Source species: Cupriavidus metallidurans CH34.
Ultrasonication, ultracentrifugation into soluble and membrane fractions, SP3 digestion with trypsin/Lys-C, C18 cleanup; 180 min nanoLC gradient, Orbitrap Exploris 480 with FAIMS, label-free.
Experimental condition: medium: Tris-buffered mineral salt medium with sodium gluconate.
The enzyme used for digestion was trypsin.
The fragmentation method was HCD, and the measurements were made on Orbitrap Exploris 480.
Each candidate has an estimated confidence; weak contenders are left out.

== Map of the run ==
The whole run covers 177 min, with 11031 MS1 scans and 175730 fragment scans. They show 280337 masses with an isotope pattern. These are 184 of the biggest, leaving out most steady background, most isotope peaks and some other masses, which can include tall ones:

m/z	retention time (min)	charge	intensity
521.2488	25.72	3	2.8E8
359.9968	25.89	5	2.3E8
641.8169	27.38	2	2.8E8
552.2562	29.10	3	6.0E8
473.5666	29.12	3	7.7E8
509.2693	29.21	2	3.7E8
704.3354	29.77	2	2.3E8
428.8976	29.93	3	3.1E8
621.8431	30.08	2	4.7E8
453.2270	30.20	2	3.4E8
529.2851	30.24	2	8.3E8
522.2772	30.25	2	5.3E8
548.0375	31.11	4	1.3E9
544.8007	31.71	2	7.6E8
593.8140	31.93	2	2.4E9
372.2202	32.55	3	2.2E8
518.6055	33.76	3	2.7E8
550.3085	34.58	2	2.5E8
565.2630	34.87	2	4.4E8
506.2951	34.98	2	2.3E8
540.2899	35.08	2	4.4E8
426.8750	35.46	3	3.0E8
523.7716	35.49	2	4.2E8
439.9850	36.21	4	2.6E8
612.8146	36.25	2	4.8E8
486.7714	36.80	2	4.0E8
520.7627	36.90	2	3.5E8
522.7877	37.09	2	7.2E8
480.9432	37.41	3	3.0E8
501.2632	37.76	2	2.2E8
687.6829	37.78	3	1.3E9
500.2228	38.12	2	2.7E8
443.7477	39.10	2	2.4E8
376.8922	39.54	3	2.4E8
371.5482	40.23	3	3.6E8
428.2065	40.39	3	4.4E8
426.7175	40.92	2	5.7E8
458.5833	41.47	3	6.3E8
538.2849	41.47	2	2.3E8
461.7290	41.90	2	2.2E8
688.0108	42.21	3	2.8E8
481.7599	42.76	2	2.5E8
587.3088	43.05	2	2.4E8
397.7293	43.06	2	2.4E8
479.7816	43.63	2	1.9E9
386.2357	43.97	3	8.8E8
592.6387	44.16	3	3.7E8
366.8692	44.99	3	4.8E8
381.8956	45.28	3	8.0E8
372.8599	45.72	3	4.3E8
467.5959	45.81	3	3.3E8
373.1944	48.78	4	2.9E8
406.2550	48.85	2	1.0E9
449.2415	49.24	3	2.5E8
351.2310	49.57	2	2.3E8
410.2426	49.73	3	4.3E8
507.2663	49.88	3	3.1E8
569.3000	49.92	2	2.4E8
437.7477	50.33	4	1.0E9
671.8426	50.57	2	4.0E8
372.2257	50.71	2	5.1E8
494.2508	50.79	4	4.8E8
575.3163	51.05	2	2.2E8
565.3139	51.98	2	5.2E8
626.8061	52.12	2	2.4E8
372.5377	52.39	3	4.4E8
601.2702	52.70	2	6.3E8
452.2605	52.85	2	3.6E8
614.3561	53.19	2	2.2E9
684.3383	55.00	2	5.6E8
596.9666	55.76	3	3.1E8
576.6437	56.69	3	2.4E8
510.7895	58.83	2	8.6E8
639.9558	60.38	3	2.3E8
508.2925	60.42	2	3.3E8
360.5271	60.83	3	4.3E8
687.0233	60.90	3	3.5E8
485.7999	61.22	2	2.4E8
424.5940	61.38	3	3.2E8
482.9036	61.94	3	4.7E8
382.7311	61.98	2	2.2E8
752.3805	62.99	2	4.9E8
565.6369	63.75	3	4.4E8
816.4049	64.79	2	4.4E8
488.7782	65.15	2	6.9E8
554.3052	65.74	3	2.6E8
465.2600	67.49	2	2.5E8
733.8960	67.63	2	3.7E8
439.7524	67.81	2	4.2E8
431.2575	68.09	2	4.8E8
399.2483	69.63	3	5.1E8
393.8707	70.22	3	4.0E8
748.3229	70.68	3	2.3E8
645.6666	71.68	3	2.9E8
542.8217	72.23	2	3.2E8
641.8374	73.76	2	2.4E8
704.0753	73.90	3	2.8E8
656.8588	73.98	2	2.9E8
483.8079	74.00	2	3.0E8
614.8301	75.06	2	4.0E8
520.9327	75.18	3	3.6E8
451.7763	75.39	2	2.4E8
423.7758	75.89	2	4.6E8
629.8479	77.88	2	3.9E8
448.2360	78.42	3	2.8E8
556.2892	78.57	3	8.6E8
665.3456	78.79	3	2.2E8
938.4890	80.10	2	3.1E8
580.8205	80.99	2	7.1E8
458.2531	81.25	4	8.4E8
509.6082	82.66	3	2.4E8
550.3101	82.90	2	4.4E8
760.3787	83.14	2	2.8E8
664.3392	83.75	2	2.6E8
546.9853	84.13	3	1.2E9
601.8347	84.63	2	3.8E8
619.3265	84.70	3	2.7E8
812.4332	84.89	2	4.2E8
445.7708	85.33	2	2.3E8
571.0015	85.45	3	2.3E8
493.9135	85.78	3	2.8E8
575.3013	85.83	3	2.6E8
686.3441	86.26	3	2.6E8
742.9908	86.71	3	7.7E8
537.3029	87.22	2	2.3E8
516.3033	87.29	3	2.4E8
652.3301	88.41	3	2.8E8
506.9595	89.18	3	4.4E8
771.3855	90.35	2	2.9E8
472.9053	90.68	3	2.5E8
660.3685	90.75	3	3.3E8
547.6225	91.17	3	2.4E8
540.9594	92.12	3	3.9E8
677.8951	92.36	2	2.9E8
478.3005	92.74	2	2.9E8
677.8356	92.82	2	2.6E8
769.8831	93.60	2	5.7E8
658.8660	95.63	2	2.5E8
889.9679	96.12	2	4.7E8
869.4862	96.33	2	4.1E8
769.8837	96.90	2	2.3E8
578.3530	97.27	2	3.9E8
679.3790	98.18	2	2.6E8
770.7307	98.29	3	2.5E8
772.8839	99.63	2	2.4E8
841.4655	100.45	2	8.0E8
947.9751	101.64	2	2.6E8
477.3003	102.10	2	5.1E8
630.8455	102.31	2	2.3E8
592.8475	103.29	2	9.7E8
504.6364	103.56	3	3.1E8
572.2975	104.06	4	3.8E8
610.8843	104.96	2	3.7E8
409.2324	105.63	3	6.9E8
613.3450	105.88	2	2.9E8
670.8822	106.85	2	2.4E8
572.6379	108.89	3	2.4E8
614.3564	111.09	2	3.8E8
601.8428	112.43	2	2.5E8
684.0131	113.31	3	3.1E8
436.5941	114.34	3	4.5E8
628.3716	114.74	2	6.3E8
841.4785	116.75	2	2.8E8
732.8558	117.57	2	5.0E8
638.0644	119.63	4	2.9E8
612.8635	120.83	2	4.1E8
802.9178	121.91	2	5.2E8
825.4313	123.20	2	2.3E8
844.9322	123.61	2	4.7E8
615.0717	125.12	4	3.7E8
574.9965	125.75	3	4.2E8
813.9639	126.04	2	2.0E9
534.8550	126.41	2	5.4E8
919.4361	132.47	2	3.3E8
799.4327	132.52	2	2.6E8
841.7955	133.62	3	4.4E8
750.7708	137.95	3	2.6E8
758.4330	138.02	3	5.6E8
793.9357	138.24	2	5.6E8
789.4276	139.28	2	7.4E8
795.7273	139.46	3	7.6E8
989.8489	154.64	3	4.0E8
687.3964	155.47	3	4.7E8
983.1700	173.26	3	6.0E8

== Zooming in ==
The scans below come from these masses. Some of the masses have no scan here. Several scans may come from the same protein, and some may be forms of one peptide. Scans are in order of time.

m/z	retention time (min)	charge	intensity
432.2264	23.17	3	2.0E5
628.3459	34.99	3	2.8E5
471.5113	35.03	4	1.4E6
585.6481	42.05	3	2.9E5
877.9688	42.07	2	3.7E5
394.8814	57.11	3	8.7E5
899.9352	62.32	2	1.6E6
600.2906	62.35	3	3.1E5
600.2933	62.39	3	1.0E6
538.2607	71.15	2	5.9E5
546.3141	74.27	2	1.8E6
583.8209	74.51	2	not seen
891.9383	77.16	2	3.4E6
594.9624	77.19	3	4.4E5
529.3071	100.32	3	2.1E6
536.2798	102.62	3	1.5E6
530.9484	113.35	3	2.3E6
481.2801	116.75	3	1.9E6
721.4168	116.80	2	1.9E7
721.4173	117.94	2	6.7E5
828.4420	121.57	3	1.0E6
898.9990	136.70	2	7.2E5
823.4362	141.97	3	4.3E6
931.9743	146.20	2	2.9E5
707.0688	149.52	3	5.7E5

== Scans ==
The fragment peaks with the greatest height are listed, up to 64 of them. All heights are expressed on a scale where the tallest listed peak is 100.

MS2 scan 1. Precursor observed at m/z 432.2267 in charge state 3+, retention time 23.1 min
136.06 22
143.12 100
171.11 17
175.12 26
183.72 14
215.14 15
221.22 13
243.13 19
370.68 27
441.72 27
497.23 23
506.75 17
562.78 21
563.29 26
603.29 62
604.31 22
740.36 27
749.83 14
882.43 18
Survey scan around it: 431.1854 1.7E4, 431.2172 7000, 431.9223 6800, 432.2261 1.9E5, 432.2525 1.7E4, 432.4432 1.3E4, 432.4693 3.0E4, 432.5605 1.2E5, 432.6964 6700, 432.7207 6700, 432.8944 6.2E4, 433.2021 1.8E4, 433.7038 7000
Proposed peptides: {"AVLEAAHHYQR": 0.99}
Protein: NAD(P) transhydrogenase subunit alpha part 1 (pntAa, Q1LJ40)
Peak annotations: a2 = 143.12; b2 = 171.11; y1 = 175.12; LE-CO internal = 215.14; LE internal = 243.13; y5 2+ = 370.68; y7 2+ = 441.72; y8-H2O 2+ = 497.23; y9 2+ = 562.78; y9 2+ 13C = 563.29; y4 = 603.29; y5 = 740.36; y7 = 882.43

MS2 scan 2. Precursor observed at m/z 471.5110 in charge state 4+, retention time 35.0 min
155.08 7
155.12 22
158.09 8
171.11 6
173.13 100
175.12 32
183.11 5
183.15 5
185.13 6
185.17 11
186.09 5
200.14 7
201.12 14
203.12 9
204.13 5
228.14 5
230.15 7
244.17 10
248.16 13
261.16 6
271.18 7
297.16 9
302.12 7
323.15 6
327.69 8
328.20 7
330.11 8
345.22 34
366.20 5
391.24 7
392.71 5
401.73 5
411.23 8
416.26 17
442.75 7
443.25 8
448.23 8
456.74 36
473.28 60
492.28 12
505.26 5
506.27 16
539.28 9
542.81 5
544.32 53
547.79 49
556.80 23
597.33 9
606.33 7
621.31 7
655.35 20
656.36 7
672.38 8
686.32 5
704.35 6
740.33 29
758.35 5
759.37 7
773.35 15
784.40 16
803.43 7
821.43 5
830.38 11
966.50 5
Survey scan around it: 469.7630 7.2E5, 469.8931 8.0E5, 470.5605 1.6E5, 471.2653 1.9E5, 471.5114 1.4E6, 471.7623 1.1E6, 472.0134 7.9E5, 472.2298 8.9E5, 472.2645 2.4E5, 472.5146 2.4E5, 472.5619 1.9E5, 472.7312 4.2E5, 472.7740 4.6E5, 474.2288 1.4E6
Proposed peptides: {"KYVAQGHQVTVQAGAGIR": 0.99}
Protein: NAD(P) transhydrogenase subunit alpha part 1 (pntAa, Q1LJ40)
Peak annotations: y1-NH3 = 158.09; VA internal = 171.11; VT-CO internal = 173.13; y1 = 175.12; VT-H2O internal = 183.11; QG internal = 186.09; QV-CO internal = 200.14; VT internal = 201.12; QV internal = 228.14; y2-NH3 = 271.18; QGH internal = 323.15; y3-NH3 = 328.20; y3 = 345.22; b3 = 391.24; b7 2+ = 392.71; y4 = 416.26; b8-NH3 2+ = 448.23; b8 2+ = 456.74; y5 = 473.28; b9 2+ = 506.27; y6 = 544.32; b10-H2O 2+ = 547.79; b10 2+ = 556.80; b11-H2O 2+ = 597.33; b11 2+ = 606.33; y7-NH3 = 655.35; y7 = 672.38; b7 = 784.40

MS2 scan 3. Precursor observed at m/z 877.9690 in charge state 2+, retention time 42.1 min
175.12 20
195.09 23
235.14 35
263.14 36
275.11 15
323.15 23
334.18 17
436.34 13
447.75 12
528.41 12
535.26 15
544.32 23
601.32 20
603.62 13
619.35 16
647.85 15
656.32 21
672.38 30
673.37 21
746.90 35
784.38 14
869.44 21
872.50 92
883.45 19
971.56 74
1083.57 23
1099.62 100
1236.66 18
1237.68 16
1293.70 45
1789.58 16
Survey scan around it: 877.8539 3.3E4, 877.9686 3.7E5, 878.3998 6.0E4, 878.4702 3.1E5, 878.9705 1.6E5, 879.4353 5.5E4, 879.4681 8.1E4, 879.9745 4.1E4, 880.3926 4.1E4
Compared with scan 2, this peptide measures about 128.09 Da lighter. The peaks in common include that scan's y1, y6 and y7. Shifted by that mass: scan 2's b3 to 263.14 (b2 here), b7 to 656.32 (b6 here).
Proposed peptides: {"YVAQGHQVTVQAGAGIR": 0.99}
Protein: NAD(P) transhydrogenase subunit alpha part 1 (pntAa, Q1LJ40)
Peak annotations: y1 = 175.12; GH internal = 195.09; a2 = 235.14; b2 = 263.14; QGH internal = 323.15; b3 = 334.18; y6 = 544.32; b6 = 656.32; y7 = 672.38; y15 2+ = 746.90; b7 = 784.38; p-NH3 2+ = 869.44; y9 = 872.50; b8 = 883.45; y10 = 971.56; b10 = 1083.57; y11 = 1099.62; y12 = 1236.66; y13 = 1293.70

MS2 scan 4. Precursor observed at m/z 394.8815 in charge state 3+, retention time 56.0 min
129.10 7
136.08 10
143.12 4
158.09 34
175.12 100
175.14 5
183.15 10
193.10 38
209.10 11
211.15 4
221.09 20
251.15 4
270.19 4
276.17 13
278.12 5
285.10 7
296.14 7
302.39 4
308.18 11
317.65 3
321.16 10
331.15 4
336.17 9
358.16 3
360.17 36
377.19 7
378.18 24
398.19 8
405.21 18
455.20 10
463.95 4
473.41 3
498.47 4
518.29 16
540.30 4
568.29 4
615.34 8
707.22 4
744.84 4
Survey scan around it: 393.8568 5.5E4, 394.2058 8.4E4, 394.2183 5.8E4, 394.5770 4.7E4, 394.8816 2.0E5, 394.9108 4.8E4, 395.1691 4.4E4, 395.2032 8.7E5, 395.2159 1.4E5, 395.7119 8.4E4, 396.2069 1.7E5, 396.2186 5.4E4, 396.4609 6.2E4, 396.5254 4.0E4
Proposed peptides: {"M(ox)HIGIPLETR": 0.95}
Protein: NAD(P) transhydrogenase subunit alpha part 1 (pntAa, Q1LJ40)
Peak annotations: y1-NH3 = 158.09; y1 = 175.12; IP-CO internal = 183.15; IP internal = 211.15; HI internal = 251.15; y2 = 276.17; b2 = 285.10; y5 2+ = 308.18; b3 = 398.19; y3 = 405.21; b4 = 455.20; y4 = 518.29; b5 = 568.29; y5 = 615.34

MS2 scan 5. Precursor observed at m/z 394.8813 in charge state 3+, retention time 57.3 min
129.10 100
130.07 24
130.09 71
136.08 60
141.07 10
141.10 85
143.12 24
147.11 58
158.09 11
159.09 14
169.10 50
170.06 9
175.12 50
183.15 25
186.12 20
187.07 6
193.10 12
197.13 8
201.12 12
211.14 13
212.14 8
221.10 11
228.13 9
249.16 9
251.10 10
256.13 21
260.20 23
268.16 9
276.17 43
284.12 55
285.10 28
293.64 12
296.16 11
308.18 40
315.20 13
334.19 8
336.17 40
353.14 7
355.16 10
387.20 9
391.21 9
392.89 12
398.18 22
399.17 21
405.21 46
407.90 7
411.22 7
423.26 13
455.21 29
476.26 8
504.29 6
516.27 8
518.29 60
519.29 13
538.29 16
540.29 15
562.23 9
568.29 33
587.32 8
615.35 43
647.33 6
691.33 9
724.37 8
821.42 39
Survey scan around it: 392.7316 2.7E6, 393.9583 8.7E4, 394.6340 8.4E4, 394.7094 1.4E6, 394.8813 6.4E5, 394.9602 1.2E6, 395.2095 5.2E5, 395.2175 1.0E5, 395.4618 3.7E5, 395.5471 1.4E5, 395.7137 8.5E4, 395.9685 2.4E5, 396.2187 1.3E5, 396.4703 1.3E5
The same precursor as scan 4. Recurring here: scan 4's b4, b5, y1, y2, y3, y4, y5 and y5 2+.
Proposed peptides: {"M(ox)HIGIPLETR": 0.95}
Protein: NAD(P) transhydrogenase subunit alpha part 1 (pntAa, Q1LJ40)
Peak annotations: y1-NH3 = 158.09; y1 = 175.12; b2-CH4SO = 221.10; GIP internal = 268.16; y2 = 276.17; b2 = 285.10; y5 2+ = 308.18; b3-CH4SO = 334.19; y3-H2O = 387.20; b4-CH4SO = 391.21; b3 = 398.18; y3 = 405.21; b4 = 455.21; b5-CH4SO = 504.29; y4 = 518.29; a5 = 540.29; b5 = 568.29; y5 = 615.35; b6-H2O = 647.33

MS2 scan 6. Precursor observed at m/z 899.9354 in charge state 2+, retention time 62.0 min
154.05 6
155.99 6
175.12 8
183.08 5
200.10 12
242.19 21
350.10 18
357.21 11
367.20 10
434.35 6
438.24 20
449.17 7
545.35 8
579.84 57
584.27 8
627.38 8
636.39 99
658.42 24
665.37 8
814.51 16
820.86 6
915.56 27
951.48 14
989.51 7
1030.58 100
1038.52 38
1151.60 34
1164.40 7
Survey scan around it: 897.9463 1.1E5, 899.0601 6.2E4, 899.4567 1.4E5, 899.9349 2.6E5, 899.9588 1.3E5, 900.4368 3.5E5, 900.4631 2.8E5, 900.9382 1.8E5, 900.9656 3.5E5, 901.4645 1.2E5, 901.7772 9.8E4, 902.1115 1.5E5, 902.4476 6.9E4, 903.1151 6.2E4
Proposed peptides: {"AQSM(ox)DVLSSQANIAGYK": 0.90}
Protein: NAD(P) transhydrogenase subunit alpha part 1 (pntAa, Q1LJ40)
Peak annotations: b2-NH3 = 183.08; b2 = 200.10; SM(ox)D internal = 350.10; y3 = 367.20; y4 = 438.24; y6 = 665.37; y9 = 951.48; y10 = 1038.52; y11 = 1151.60

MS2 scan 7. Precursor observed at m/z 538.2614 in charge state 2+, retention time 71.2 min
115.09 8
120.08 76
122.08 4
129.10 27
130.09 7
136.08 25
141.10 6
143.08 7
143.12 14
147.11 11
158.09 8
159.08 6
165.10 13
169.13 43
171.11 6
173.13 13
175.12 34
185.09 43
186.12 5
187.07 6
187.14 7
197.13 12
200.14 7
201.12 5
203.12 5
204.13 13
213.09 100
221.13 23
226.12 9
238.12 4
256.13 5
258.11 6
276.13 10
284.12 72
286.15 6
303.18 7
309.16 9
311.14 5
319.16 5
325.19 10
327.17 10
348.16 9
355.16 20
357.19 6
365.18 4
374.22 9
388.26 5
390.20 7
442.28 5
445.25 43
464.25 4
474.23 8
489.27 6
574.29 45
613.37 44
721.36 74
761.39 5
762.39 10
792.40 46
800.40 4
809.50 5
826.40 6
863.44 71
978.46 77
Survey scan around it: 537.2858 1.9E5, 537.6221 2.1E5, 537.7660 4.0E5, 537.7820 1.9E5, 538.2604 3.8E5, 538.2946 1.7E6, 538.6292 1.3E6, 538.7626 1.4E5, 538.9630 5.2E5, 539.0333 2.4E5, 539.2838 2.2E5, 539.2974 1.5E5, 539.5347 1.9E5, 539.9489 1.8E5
Proposed peptides: {"PDAAFEAAGAR": 0.99}
Protein: NAD(P) transhydrogenase subunit alpha part 1 (pntAa, Q1LJ40)
Peak annotations: AA-CO internal = 115.09; immonium F = 120.08; AA internal = 143.08; y1-NH3 = 158.09; DA-CO internal = 159.08; y1 = 175.12; a2 = 185.09; DA internal = 187.07; b2 = 213.09; a3 = 256.13; DAA internal = 258.11; b3 = 284.12; y3-NH3 = 286.15; y3 = 303.18; a4 = 327.17; AFE internal = 348.16; b4 = 355.16; y4-NH3 = 357.19; y4 = 374.22; y5 = 445.25; y6 = 574.29; y7 = 721.36; y8 = 792.40; y9 = 863.44; y10 = 978.46

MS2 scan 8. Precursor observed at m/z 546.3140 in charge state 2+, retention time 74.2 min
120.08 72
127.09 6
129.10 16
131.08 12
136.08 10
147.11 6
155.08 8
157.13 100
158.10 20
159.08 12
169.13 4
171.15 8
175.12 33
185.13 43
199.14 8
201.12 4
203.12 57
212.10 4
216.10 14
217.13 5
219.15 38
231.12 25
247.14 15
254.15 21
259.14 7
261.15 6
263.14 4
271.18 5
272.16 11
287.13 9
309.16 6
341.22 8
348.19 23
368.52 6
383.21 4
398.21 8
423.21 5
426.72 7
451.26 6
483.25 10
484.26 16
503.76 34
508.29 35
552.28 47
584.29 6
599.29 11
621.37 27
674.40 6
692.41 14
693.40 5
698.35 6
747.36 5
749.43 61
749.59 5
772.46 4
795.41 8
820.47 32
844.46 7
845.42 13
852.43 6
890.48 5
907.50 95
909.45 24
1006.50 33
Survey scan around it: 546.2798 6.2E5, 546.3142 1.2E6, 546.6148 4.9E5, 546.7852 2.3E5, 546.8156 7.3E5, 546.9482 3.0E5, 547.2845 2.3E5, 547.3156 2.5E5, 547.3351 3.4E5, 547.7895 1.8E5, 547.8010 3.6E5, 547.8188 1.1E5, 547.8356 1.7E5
Proposed peptides: {"ALSAGAIGYLR": 0.99}
Protein: Response regulator, LuxR-family (Rmet_1699, Q1LMP6)
Peak annotations: SA-CO internal = 131.08; immonium Y = 136.08; a2 = 157.13; SA internal = 159.08; y1 = 175.12; b2 = 185.13; LS internal = 201.12; SAG internal = 216.10; b3-H2O = 254.15; y2-NH3 = 271.18; b3 = 272.16; SAGA internal = 287.13; y3 = 451.26; y4 = 508.29; y5 = 621.37; y6 = 692.41; y7 = 749.43; y8 = 820.47; y9-NH3 = 890.48; y9 = 907.50
Further peaks fit a co-eluting peptide: MVVGFPPGGPVDTHAR (3+, m/z 546.28): b2 = 231.12; y3 = 383.21; y4 = 484.26; y5 = 599.29; y6 = 698.35; y7 = 795.41; y8 = 852.43; y9 = 909.45; y10 = 1006.50

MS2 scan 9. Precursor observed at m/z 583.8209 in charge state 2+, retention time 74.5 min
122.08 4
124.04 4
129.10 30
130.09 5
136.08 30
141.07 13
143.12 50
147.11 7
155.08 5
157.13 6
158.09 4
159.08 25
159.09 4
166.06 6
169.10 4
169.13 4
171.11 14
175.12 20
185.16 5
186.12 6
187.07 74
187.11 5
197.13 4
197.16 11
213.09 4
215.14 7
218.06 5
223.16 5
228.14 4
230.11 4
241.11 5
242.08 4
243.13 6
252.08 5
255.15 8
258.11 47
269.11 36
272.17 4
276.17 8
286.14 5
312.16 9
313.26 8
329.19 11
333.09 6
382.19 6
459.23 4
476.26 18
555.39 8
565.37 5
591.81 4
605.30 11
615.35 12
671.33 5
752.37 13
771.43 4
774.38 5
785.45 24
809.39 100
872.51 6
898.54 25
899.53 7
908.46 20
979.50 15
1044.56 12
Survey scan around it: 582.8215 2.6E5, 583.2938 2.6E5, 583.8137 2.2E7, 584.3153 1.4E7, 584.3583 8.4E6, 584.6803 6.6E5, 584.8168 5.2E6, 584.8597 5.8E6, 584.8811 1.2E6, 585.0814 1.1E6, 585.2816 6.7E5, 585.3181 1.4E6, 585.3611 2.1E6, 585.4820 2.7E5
Relative to scan 5, the neutral mass is about 15.99 Da lighter. Shared peaks include scan 5's y1, y2 and y5. Moved by the same mass: scan 5's b2 to 269.11, b3 to 382.19.
Proposed peptides: {"MHIGIPLETR": 0.99}
Protein: NAD(P) transhydrogenase subunit alpha part 1 (pntAa, Q1LJ40)
Peak annotations: y1-NH3 = 158.09; y1 = 175.12; a2 = 241.11; b2 = 269.11; y2 = 276.17; b3 = 382.19; y5 = 615.35; y7 = 785.45; y8 = 898.54

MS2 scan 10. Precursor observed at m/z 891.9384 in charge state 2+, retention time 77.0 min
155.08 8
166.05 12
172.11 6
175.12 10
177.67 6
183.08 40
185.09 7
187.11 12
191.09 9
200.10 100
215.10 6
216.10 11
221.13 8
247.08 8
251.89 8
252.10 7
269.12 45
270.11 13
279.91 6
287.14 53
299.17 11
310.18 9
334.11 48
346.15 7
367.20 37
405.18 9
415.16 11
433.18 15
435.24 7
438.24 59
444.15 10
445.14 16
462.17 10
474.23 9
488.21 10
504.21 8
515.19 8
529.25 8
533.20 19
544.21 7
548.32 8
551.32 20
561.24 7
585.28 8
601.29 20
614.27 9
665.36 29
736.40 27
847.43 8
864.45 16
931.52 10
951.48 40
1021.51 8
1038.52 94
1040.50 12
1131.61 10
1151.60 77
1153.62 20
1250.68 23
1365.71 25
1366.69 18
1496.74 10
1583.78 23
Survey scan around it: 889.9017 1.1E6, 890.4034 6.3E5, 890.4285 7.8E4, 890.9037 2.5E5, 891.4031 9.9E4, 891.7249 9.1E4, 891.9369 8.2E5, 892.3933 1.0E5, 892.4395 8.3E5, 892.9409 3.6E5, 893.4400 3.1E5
Relative to scan 6, this peptide measures about 15.99 Da lighter. Recurring here: scan 6's b2, y3, y4, y6, y9, y10 and y11.
Proposed peptides: {"AQSMDVLSSQANIAGYK": 0.99}
Protein: NAD(P) transhydrogenase subunit alpha part 1 (pntAa, Q1LJ40)
Peak annotations: a2 = 172.11; b2-NH3 = 183.08; DV-CO internal = 187.11; b2 = 200.10; DV internal = 215.10; QS internal = 216.10; MD internal = 247.08; b3-H2O = 269.12; b3-NH3 = 270.11; b3 = 287.14; ANI internal = 299.17; y2 = 310.18; SMD internal = 334.11; y3 = 367.20; SMDV internal = 433.18; y4 = 438.24; QSMD internal = 462.17; b5-H2O = 515.19; b5 = 533.20; y5 = 551.32; b6-H2O = 614.27; y6 = 665.36; y7 = 736.40; y8-NH3 = 847.43; y8 = 864.45; y9 = 951.48; y10-NH3 = 1021.51; y10 = 1038.52; y11 = 1151.60; y12 = 1250.68; y13 = 1365.71; y14 = 1496.74; y15 = 1583.78

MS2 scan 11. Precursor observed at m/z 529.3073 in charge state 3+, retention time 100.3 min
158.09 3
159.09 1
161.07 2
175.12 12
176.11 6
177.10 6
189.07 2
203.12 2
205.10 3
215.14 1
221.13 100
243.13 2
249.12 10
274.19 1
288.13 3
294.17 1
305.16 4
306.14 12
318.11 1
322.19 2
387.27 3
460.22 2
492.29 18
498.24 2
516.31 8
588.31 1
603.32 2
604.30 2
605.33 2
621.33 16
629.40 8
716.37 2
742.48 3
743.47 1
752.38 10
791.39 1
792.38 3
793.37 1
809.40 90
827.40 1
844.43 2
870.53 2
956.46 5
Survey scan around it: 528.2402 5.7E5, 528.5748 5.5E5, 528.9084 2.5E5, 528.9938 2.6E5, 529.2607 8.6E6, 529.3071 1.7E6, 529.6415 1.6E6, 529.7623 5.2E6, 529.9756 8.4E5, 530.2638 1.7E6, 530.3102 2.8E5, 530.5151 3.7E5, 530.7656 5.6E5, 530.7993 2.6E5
Proposed peptides: {"KPFNTQQLIELVR": 0.90}
Protein: Response regulator, LuxR-family (Rmet_1699, Q1LMP6)
Peak annotations: y1-NH3 = 158.09; y1 = 175.12; y2 = 274.19; y3 = 387.27; y4 = 516.31; y5 = 629.40; b6 = 716.37; y6 = 742.48; b7-NH3 = 827.40; b7 = 844.43; y7 = 870.53
Further peaks fit a co-eluting peptide: TFGMEGLFR (2+, m/z 529.26): b2 = 249.12; b3 = 306.14; y2 = 322.19; y4 = 492.29; y5 = 621.33; y6 = 752.38; y7 = 809.40; y8 = 956.46

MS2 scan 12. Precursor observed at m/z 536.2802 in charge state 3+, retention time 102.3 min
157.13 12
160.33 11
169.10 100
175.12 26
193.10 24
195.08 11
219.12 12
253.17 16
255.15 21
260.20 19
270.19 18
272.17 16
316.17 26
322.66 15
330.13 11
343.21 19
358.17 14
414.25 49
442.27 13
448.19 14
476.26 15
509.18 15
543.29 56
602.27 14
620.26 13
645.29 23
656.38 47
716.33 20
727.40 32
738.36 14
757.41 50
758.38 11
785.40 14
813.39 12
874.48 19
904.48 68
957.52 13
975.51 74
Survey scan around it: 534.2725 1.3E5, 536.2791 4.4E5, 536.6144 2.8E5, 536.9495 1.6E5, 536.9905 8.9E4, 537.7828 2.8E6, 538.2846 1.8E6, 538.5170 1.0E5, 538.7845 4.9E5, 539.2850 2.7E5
Proposed peptides: {"M(ox)ASAAITAFALEAAPR": 0.99}
Protein: NAD(P) transhydrogenase subunit alpha part 1 (pntAa, Q1LJ40)
Peak annotations: y1 = 175.12; y2-NH3 = 255.15; y2 = 272.17; y3 = 343.21; y4 = 414.25; b5 = 448.19; y5 = 543.29; y6 = 656.38; y7 = 727.40; y8 = 874.48

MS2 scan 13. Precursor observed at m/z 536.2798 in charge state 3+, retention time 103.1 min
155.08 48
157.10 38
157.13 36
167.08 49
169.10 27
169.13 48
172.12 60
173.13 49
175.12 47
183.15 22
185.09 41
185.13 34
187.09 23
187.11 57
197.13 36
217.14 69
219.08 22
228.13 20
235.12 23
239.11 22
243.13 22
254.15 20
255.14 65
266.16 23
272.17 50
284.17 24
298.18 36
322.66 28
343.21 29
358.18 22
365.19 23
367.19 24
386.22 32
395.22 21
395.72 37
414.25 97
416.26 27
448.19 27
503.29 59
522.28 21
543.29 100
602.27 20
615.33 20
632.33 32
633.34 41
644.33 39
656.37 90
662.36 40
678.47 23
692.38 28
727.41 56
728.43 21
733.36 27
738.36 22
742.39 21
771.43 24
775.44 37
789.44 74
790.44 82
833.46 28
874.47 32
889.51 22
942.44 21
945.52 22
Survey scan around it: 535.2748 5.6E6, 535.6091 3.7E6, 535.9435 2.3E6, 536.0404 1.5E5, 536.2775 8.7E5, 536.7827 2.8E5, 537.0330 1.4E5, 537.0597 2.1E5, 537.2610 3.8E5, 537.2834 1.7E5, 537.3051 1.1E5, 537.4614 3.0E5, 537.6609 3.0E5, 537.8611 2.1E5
The same precursor as scan 12. Shared peaks include that scan's y1, y2, y3, y4, y5, y6, y7 and y8.
Proposed peptides: {"M(ox)ASAAITAFALEAAPR": 0.99}
Protein: NAD(P) transhydrogenase subunit alpha part 1 (pntAa, Q1LJ40)
Peak annotations: b2-CH4SO = 155.08; y1 = 175.12; b2 = 219.08; y2-NH3 = 255.14; y2 = 272.17; y3 = 343.21; y4 = 414.25; b5 = 448.19; y5 = 543.29; y6 = 656.37; y7 = 727.41; b8 = 733.36; y8 = 874.47; y9 = 945.52

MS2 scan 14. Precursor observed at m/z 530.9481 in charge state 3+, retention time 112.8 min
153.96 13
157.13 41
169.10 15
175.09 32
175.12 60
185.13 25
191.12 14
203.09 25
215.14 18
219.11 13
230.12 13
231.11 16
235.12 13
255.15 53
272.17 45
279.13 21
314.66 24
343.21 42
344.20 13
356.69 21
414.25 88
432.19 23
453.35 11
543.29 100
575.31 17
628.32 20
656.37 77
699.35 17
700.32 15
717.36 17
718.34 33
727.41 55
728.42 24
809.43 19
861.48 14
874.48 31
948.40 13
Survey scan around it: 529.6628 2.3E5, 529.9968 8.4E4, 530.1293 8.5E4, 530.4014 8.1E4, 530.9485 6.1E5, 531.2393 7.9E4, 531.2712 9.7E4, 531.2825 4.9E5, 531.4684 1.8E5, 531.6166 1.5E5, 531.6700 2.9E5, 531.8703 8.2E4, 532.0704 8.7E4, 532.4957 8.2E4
Against scan 13, the neutral mass is about 16.00 Da lighter. The peaks in common include scan 13's y1, y2, y3, y4, y5, y6, y7 and y8. Moved by the same mass: that scan's b2 to 203.09, b5 to 432.19, b8 to 717.36.
Proposed peptides: {"MASAAITAFALEAAPR": 0.99}
Protein: NAD(P) transhydrogenase subunit alpha part 1 (pntAa, Q1LJ40)
Peak annotations: AI-CO internal = 157.13; AP internal = 169.10; a2 = 175.09; y1 = 175.12; AI internal = 185.13; AF-CO internal = 191.12; b2 = 203.09; IT internal = 215.14; AF internal = 219.11; ASA internal = 230.12; y2-NH3 = 255.15; y2 = 272.17; y3 = 343.21; y4 = 414.25; b5 = 432.19; y5 = 543.29; b7-H2O = 628.32; y6 = 656.37; b8-H2O = 699.35; b8 = 717.36; y7 = 727.41; y8 = 874.48

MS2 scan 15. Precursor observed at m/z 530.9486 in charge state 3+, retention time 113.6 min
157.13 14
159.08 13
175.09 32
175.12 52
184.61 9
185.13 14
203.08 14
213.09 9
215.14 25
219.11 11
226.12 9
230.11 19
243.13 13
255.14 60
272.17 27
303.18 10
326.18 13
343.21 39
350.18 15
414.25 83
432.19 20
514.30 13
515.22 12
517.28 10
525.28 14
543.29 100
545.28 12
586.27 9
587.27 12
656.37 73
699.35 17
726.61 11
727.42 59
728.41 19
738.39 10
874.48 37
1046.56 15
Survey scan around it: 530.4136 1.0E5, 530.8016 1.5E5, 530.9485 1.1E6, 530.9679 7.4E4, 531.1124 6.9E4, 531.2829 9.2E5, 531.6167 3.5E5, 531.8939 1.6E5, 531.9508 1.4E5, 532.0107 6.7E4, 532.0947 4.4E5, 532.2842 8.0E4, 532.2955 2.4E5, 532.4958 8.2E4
Same precursor as scan 14. Shared peaks include scan 14's y1, y2, y3, y4, y5, y6, y7 and y8.
Proposed peptides: {"MASAAITAFALEAAPR": 0.99}
Protein: NAD(P) transhydrogenase subunit alpha part 1 (pntAa, Q1LJ40)
Peak annotations: AI-CO internal = 157.13; AS internal = 159.08; a2 = 175.09; y1 = 175.12; AI internal = 185.13; b2 = 203.08; IT internal = 215.14; AF internal = 219.11; ASA internal = 230.11; LE internal = 243.13; y2-NH3 = 255.14; y2 = 272.17; y3-NH3 = 326.18; y3 = 343.21; y4 = 414.25; b5 = 432.19; a6 = 517.28; p-NH3 3+ = 525.28; y5 = 543.29; b6 = 545.28; y6 = 656.37; b8-H2O = 699.35; y7 = 727.42; y8 = 874.48; y10 = 1046.56

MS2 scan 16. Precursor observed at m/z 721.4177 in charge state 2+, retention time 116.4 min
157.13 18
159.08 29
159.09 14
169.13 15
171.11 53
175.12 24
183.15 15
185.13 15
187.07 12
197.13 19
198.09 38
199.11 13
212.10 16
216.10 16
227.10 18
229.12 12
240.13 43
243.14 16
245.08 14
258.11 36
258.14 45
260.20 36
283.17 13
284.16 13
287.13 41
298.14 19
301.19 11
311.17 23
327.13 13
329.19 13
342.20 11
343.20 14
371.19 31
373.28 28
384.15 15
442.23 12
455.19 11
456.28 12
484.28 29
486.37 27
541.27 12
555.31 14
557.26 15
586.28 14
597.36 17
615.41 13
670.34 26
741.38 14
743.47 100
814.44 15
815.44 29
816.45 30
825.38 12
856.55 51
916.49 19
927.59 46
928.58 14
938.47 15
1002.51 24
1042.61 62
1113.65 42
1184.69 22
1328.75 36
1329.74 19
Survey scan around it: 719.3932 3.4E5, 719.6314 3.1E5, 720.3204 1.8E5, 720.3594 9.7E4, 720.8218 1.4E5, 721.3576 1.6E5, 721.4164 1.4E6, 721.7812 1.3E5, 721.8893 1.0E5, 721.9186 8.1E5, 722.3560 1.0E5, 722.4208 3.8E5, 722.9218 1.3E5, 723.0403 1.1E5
Proposed peptides: {"IGSAADALGAELLLK": 0.99}
Protein: NAD(P) transhydrogenase subunit alpha part 1 (pntAa, Q1LJ40)
Peak annotations: AL-CO internal = 157.13; SA internal = 159.08; b2 = 171.11; AL internal = 185.13; AD internal = 187.07; GSA-H2O internal = 198.09; GSA internal = 216.10; b3-H2O = 240.13; EL internal = 243.14; AAD internal = 258.11; b3 = 258.14; y2 = 260.20; GSAA internal = 287.13; a4 = 301.19; b4-H2O = 311.17; b4 = 329.19; ADAL internal = 371.19; y3 = 373.28; y4 = 486.37; b7 = 586.28; y5 = 615.41; y7 = 743.47; y8 = 856.55; y9 = 927.59; b11-H2O = 938.47; y10 = 1042.61; y11 = 1113.65; y12 = 1184.69; y14 = 1328.75

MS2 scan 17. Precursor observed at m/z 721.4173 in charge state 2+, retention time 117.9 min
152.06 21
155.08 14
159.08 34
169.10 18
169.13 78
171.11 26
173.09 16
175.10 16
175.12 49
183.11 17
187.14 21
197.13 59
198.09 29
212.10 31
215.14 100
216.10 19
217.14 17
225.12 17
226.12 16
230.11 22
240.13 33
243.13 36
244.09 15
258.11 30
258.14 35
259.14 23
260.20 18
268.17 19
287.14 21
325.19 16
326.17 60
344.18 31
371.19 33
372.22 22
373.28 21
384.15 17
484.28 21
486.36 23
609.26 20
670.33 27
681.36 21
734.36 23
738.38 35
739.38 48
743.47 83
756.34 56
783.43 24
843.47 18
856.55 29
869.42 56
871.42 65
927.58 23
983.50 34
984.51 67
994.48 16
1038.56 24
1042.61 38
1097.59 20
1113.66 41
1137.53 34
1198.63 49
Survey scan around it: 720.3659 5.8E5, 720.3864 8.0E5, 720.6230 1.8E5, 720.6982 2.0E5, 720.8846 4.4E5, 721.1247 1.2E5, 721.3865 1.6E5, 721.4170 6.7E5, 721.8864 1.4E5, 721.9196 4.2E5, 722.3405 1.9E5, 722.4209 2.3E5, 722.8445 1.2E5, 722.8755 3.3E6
The same precursor as scan 16, but 2 min later. Shared peaks include scan 16's y2, y3, y4, y7, y8, y9, y10 and y11.
Proposed peptides: {"IGSAADALGAELLLK": 0.99}
Protein: NAD(P) transhydrogenase subunit alpha part 1 (pntAa, Q1LJ40)
Peak annotations: b2 = 171.11; GSA-H2O internal = 198.09; SAA-H2O internal = 212.10; GSA internal = 216.10; SAA internal = 230.11; b3-H2O = 240.13; AAD internal = 258.11; b3 = 258.14; y2 = 260.20; GSAA internal = 287.14; ADAL internal = 371.19; y3 = 373.28; y4 = 486.36; b8-H2O = 681.36; b9-H2O = 738.38; y7 = 743.47; y8 = 856.55; y9 = 927.58; y10 = 1042.61; y11 = 1113.66

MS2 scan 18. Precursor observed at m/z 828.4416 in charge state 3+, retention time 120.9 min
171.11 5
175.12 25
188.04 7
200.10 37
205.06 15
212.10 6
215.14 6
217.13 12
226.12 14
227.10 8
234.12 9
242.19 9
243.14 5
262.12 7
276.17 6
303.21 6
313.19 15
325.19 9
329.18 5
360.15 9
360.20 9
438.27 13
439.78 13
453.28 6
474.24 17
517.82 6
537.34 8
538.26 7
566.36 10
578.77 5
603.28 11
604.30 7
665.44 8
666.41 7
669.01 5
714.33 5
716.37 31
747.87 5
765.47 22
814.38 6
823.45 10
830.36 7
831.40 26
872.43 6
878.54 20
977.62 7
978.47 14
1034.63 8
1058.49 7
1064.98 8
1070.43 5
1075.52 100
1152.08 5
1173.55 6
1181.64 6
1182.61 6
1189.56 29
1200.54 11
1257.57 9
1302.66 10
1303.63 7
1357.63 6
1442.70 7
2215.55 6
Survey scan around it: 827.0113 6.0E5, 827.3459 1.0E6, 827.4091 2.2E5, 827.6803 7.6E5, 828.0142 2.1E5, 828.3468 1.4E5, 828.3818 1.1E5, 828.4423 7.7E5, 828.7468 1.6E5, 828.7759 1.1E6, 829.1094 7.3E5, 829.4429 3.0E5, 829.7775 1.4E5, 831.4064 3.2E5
Proposed peptides: {"AQIKPGAVLVGM(ox)LNPFDIENNAR": 0.99}
Protein: NAD(P) transhydrogenase subunit alpha part 1 (pntAa, Q1LJ40)
Peak annotations: AV internal = 171.11; y1 = 175.12; b2 = 200.10; GM(ox) internal = 205.06; NP internal = 212.10; IE-CO internal = 215.14; PGA internal = 226.12; IK internal = 242.19; IE internal = 243.14; b3 = 313.19; b7-NH3 2+ = 325.19; y3 = 360.20; PGAVL internal = 438.27; b9 2+ = 439.78; y4 = 474.24; b11 2+ = 517.82; PGAVLV internal = 537.34; y9 2+ = 538.26; y5 = 603.28; y6 = 716.37; b8 = 765.47; y7-NH3 = 814.38; y7 = 831.40; b9 = 878.54; b10 = 977.62; y8 = 978.47; b11 = 1034.63; y9-NH3 = 1058.49; y9 = 1075.52; y10 = 1189.56; y11 = 1302.66; y13-CH4SO = 1442.70

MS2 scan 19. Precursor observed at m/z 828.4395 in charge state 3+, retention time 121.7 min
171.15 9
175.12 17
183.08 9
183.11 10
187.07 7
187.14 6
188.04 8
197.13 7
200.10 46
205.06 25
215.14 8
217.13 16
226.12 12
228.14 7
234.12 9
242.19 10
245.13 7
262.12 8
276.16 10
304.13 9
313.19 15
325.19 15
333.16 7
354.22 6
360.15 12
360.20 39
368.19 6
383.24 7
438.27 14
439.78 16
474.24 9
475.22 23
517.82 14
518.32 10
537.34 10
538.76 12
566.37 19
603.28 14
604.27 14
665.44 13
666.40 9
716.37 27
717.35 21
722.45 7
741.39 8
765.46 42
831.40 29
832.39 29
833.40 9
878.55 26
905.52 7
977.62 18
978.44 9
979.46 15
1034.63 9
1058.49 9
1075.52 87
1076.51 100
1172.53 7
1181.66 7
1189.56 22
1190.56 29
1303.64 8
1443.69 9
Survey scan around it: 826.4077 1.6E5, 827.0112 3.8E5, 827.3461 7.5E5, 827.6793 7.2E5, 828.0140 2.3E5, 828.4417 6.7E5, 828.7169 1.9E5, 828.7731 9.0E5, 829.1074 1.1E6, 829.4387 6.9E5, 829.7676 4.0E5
The same precursor as scan 18. The peaks in common include scan 18's y1, y3, y4, y5, y6, y7, y9 and y10.
Proposed peptides: {"AQIKPGAVLVGM(ox)LNPFDIENNAR": 0.99}
Protein: NAD(P) transhydrogenase subunit alpha part 1 (pntAa, Q1LJ40)
Peak annotations: y1 = 175.12; b2-NH3 = 183.08; b2 = 200.10; GM(ox) internal = 205.06; PF-CO internal = 217.13; PGA internal = 226.12; LN internal = 228.14; IK internal = 242.19; PF internal = 245.13; VGM(ox) internal = 304.13; b3 = 313.19; b7-NH3 2+ = 325.19; KPGA internal = 354.22; PFD internal = 360.15; y3 = 360.20; b8 2+ = 383.24; PGAVL internal = 438.27; b9 2+ = 439.78; y4 = 474.24; b11 2+ = 517.82; PGAVLV internal = 537.34; y5 = 603.28; b7 = 666.40; y6 = 716.37; b8 = 765.46; y7 = 831.40; b9 = 878.55; b10 = 977.62; b11 = 1034.63; y9-NH3 = 1058.49; y9 = 1075.52; y10-NH3 = 1172.53; y10 = 1189.56; y10 13C = 1190.56

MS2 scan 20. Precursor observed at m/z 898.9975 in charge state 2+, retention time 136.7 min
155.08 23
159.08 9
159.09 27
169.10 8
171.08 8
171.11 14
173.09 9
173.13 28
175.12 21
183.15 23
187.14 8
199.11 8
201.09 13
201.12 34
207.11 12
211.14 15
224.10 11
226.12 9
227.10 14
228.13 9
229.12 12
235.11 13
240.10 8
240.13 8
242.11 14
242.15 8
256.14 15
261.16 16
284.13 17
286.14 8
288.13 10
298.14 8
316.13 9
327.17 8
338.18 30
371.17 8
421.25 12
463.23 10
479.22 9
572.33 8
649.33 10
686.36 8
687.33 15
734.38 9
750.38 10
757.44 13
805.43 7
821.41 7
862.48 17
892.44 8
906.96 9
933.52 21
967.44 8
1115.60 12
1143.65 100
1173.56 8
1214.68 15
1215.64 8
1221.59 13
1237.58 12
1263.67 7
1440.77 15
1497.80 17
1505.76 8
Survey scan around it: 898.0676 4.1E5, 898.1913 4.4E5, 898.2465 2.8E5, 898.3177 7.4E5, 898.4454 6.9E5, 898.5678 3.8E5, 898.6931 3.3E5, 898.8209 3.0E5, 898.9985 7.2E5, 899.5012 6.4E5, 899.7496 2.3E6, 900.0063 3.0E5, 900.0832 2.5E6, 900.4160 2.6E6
Proposed peptides: no confident match

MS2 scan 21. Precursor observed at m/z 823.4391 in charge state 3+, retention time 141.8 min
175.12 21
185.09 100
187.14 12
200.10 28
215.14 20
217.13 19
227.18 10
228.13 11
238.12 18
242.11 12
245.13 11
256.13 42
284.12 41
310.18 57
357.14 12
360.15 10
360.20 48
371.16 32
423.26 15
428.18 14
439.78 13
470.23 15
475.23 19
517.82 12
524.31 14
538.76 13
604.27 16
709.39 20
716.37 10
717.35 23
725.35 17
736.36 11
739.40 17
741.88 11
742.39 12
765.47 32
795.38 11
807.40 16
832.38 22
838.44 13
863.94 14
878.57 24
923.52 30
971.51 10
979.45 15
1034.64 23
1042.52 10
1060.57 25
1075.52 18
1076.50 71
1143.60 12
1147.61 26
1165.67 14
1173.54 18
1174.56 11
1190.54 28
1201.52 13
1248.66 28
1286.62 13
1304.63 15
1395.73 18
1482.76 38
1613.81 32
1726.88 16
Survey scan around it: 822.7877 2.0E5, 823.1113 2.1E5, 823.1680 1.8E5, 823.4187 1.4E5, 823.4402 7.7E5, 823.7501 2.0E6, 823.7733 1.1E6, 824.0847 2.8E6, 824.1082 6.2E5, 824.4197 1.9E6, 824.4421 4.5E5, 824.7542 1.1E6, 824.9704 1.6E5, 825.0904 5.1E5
Relative to scan 19, the neutral mass is about 15.00 Da lighter. Shared peaks include that scan's b2, b8, b9 2+, b11, b11 2+, y1 and y3.
Proposed peptides: {"AQIKPGAVLVGMLNPFDIEN(deam)NAR": 0.95}
Protein: NAD(P) transhydrogenase subunit alpha part 1 (pntAa, Q1LJ40)
Peak annotations: y1 = 175.12; b2 = 200.10; GAV internal = 228.13; y4 2+ = 238.12; PFD internal = 360.15; y3 = 360.20; b9 2+ = 439.78; y4 = 475.23; b11 2+ = 517.82; y9 2+ = 538.76; y5 = 604.27; y6 = 717.35; b8 = 765.47; y7 = 832.38; y8 = 979.45; b11 = 1034.64; y9 = 1076.50; b12 = 1165.67; y10 = 1190.54

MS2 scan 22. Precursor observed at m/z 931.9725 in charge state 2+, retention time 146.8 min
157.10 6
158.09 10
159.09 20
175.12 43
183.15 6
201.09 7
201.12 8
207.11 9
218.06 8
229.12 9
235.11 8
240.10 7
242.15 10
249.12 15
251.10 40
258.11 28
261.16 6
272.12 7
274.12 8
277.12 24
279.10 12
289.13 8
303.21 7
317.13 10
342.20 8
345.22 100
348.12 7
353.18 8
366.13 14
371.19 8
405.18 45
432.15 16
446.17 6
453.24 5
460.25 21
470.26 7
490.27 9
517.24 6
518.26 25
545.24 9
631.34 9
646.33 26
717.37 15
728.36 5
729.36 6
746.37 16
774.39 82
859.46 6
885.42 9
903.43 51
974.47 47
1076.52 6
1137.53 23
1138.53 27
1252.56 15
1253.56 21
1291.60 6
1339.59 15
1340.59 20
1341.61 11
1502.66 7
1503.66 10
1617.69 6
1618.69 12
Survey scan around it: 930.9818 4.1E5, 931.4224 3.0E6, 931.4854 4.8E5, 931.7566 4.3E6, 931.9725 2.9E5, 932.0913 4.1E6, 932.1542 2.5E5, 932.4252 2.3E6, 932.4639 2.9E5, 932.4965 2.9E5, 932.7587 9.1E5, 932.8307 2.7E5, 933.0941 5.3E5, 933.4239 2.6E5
Proposed peptides: no confident match
Seems to contain ions of: FEQLLDLC(cam)GVDYSDYAEGAWDGLR (3+, m/z 931.42): y1 = 175.12; b2 = 277.12; y3 = 345.22; b3 = 405.18; y4 = 460.25; b4 = 518.26; b5 = 631.34; y5 = 646.33; y6 = 717.37; b6 = 746.37; y7 = 774.39; b7 = 859.46; y8 = 903.43; y9 = 974.47; y10 = 1137.53; y11 = 1252.56; y12 = 1339.59; y13 = 1502.66; y14 = 1617.69

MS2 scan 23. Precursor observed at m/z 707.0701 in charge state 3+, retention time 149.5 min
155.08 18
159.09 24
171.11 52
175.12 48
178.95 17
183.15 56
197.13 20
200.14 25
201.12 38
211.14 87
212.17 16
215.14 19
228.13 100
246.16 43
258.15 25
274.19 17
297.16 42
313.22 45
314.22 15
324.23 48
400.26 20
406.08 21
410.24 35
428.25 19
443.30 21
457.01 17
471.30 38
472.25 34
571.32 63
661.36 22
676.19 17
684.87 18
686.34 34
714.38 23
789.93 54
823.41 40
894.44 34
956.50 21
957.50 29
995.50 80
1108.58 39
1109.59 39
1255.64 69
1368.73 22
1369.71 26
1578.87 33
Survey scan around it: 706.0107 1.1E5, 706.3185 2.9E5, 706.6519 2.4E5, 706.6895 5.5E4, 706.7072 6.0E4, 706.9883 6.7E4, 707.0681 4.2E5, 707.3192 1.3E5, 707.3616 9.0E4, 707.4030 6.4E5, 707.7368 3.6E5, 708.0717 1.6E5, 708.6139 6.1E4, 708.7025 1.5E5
Proposed peptides: {"LGGLSLPIIFITAHDVPEAR": 0.99}
Protein: Response regulator, LuxR-family (Rmet_1699, Q1LMP6)
Peak annotations: b2 = 171.11; y1 = 175.12; LP-CO internal = 183.15; VP internal = 197.13; a3 = 200.14; LS internal = 201.12; LP internal = 211.14; IT internal = 215.14; b3 = 228.13; y2 = 246.16; GLS internal = 258.15; LPI internal = 324.23; a5 = 400.26; b5-H2O = 410.24; b5 = 428.25; PIIF internal = 471.30; y4 = 472.25; y5 = 571.32; y12 2+ = 684.87; y6 = 686.34; y14 2+ = 789.93; y7 = 823.41; y8 = 894.44; y9 = 995.50; y10 = 1108.58; y10 13C = 1109.59; y11 = 1255.64; y12 = 1368.73; y14 = 1578.87

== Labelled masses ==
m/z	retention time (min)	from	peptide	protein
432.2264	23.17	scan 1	AVLEAAHHYQR	pntAa
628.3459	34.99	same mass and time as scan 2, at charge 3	KYVAQGHQVTVQAGAGIR	pntAa
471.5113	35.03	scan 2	KYVAQGHQVTVQAGAGIR	pntAa
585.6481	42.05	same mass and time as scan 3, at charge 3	YVAQGHQVTVQAGAGIR	pntAa
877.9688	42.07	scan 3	YVAQGHQVTVQAGAGIR	pntAa
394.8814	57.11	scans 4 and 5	M(ox)HIGIPLETR	pntAa
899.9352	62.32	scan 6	AQSM(ox)DVLSSQANIAGYK	pntAa
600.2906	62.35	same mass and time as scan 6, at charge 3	AQSM(ox)DVLSSQANIAGYK	pntAa
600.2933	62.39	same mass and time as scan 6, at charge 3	AQSM(ox)DVLSSQANIAGYK	pntAa
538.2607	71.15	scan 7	PDAAFEAAGAR	pntAa
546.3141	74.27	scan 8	ALSAGAIGYLR	Response regulator, LuxR-family (Q1LMP6)
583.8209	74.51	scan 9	MHIGIPLETR	pntAa
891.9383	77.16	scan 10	AQSMDVLSSQANIAGYK	pntAa
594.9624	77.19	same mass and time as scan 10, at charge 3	AQSMDVLSSQANIAGYK	pntAa
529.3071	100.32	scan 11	KPFNTQQLIELVR	Response regulator, LuxR-family (Q1LMP6)
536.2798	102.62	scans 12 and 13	M(ox)ASAAITAFALEAAPR	pntAa
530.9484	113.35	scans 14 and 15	MASAAITAFALEAAPR	pntAa
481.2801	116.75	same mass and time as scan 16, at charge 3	IGSAADALGAELLLK	pntAa
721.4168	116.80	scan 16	IGSAADALGAELLLK	pntAa
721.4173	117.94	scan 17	IGSAADALGAELLLK	pntAa
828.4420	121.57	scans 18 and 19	AQIKPGAVLVGM(ox)LNPFDIENNAR	pntAa
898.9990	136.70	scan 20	unknown	-
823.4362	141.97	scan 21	AQIKPGAVLVGMLNPFDIEN(deam)NAR	pntAa
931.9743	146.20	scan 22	unknown	-
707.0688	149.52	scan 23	LGGLSLPIIFITAHDVPEAR	Response regulator, LuxR-family (Q1LMP6)

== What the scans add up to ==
- Scans 1, 2, 3, 4, 5, 6, 7, 9, 10, 12, 13, 14, 15, 16, 17, 18, 19 and 21: 9 peptides of NAD(P) transhydrogenase subunit alpha part 1 (pntAa, Q1LJ40). These scans cover residues 29-38, 53-70, 74-99, 109-147 and 151-178 of its 401 residues.
- Scans 8, 11 and 23: 3 peptides of Response regulator, LuxR-family (Rmet_1699, Q1LMP6). These scans cover residues 74-93 and 96-119 of its 124 residues.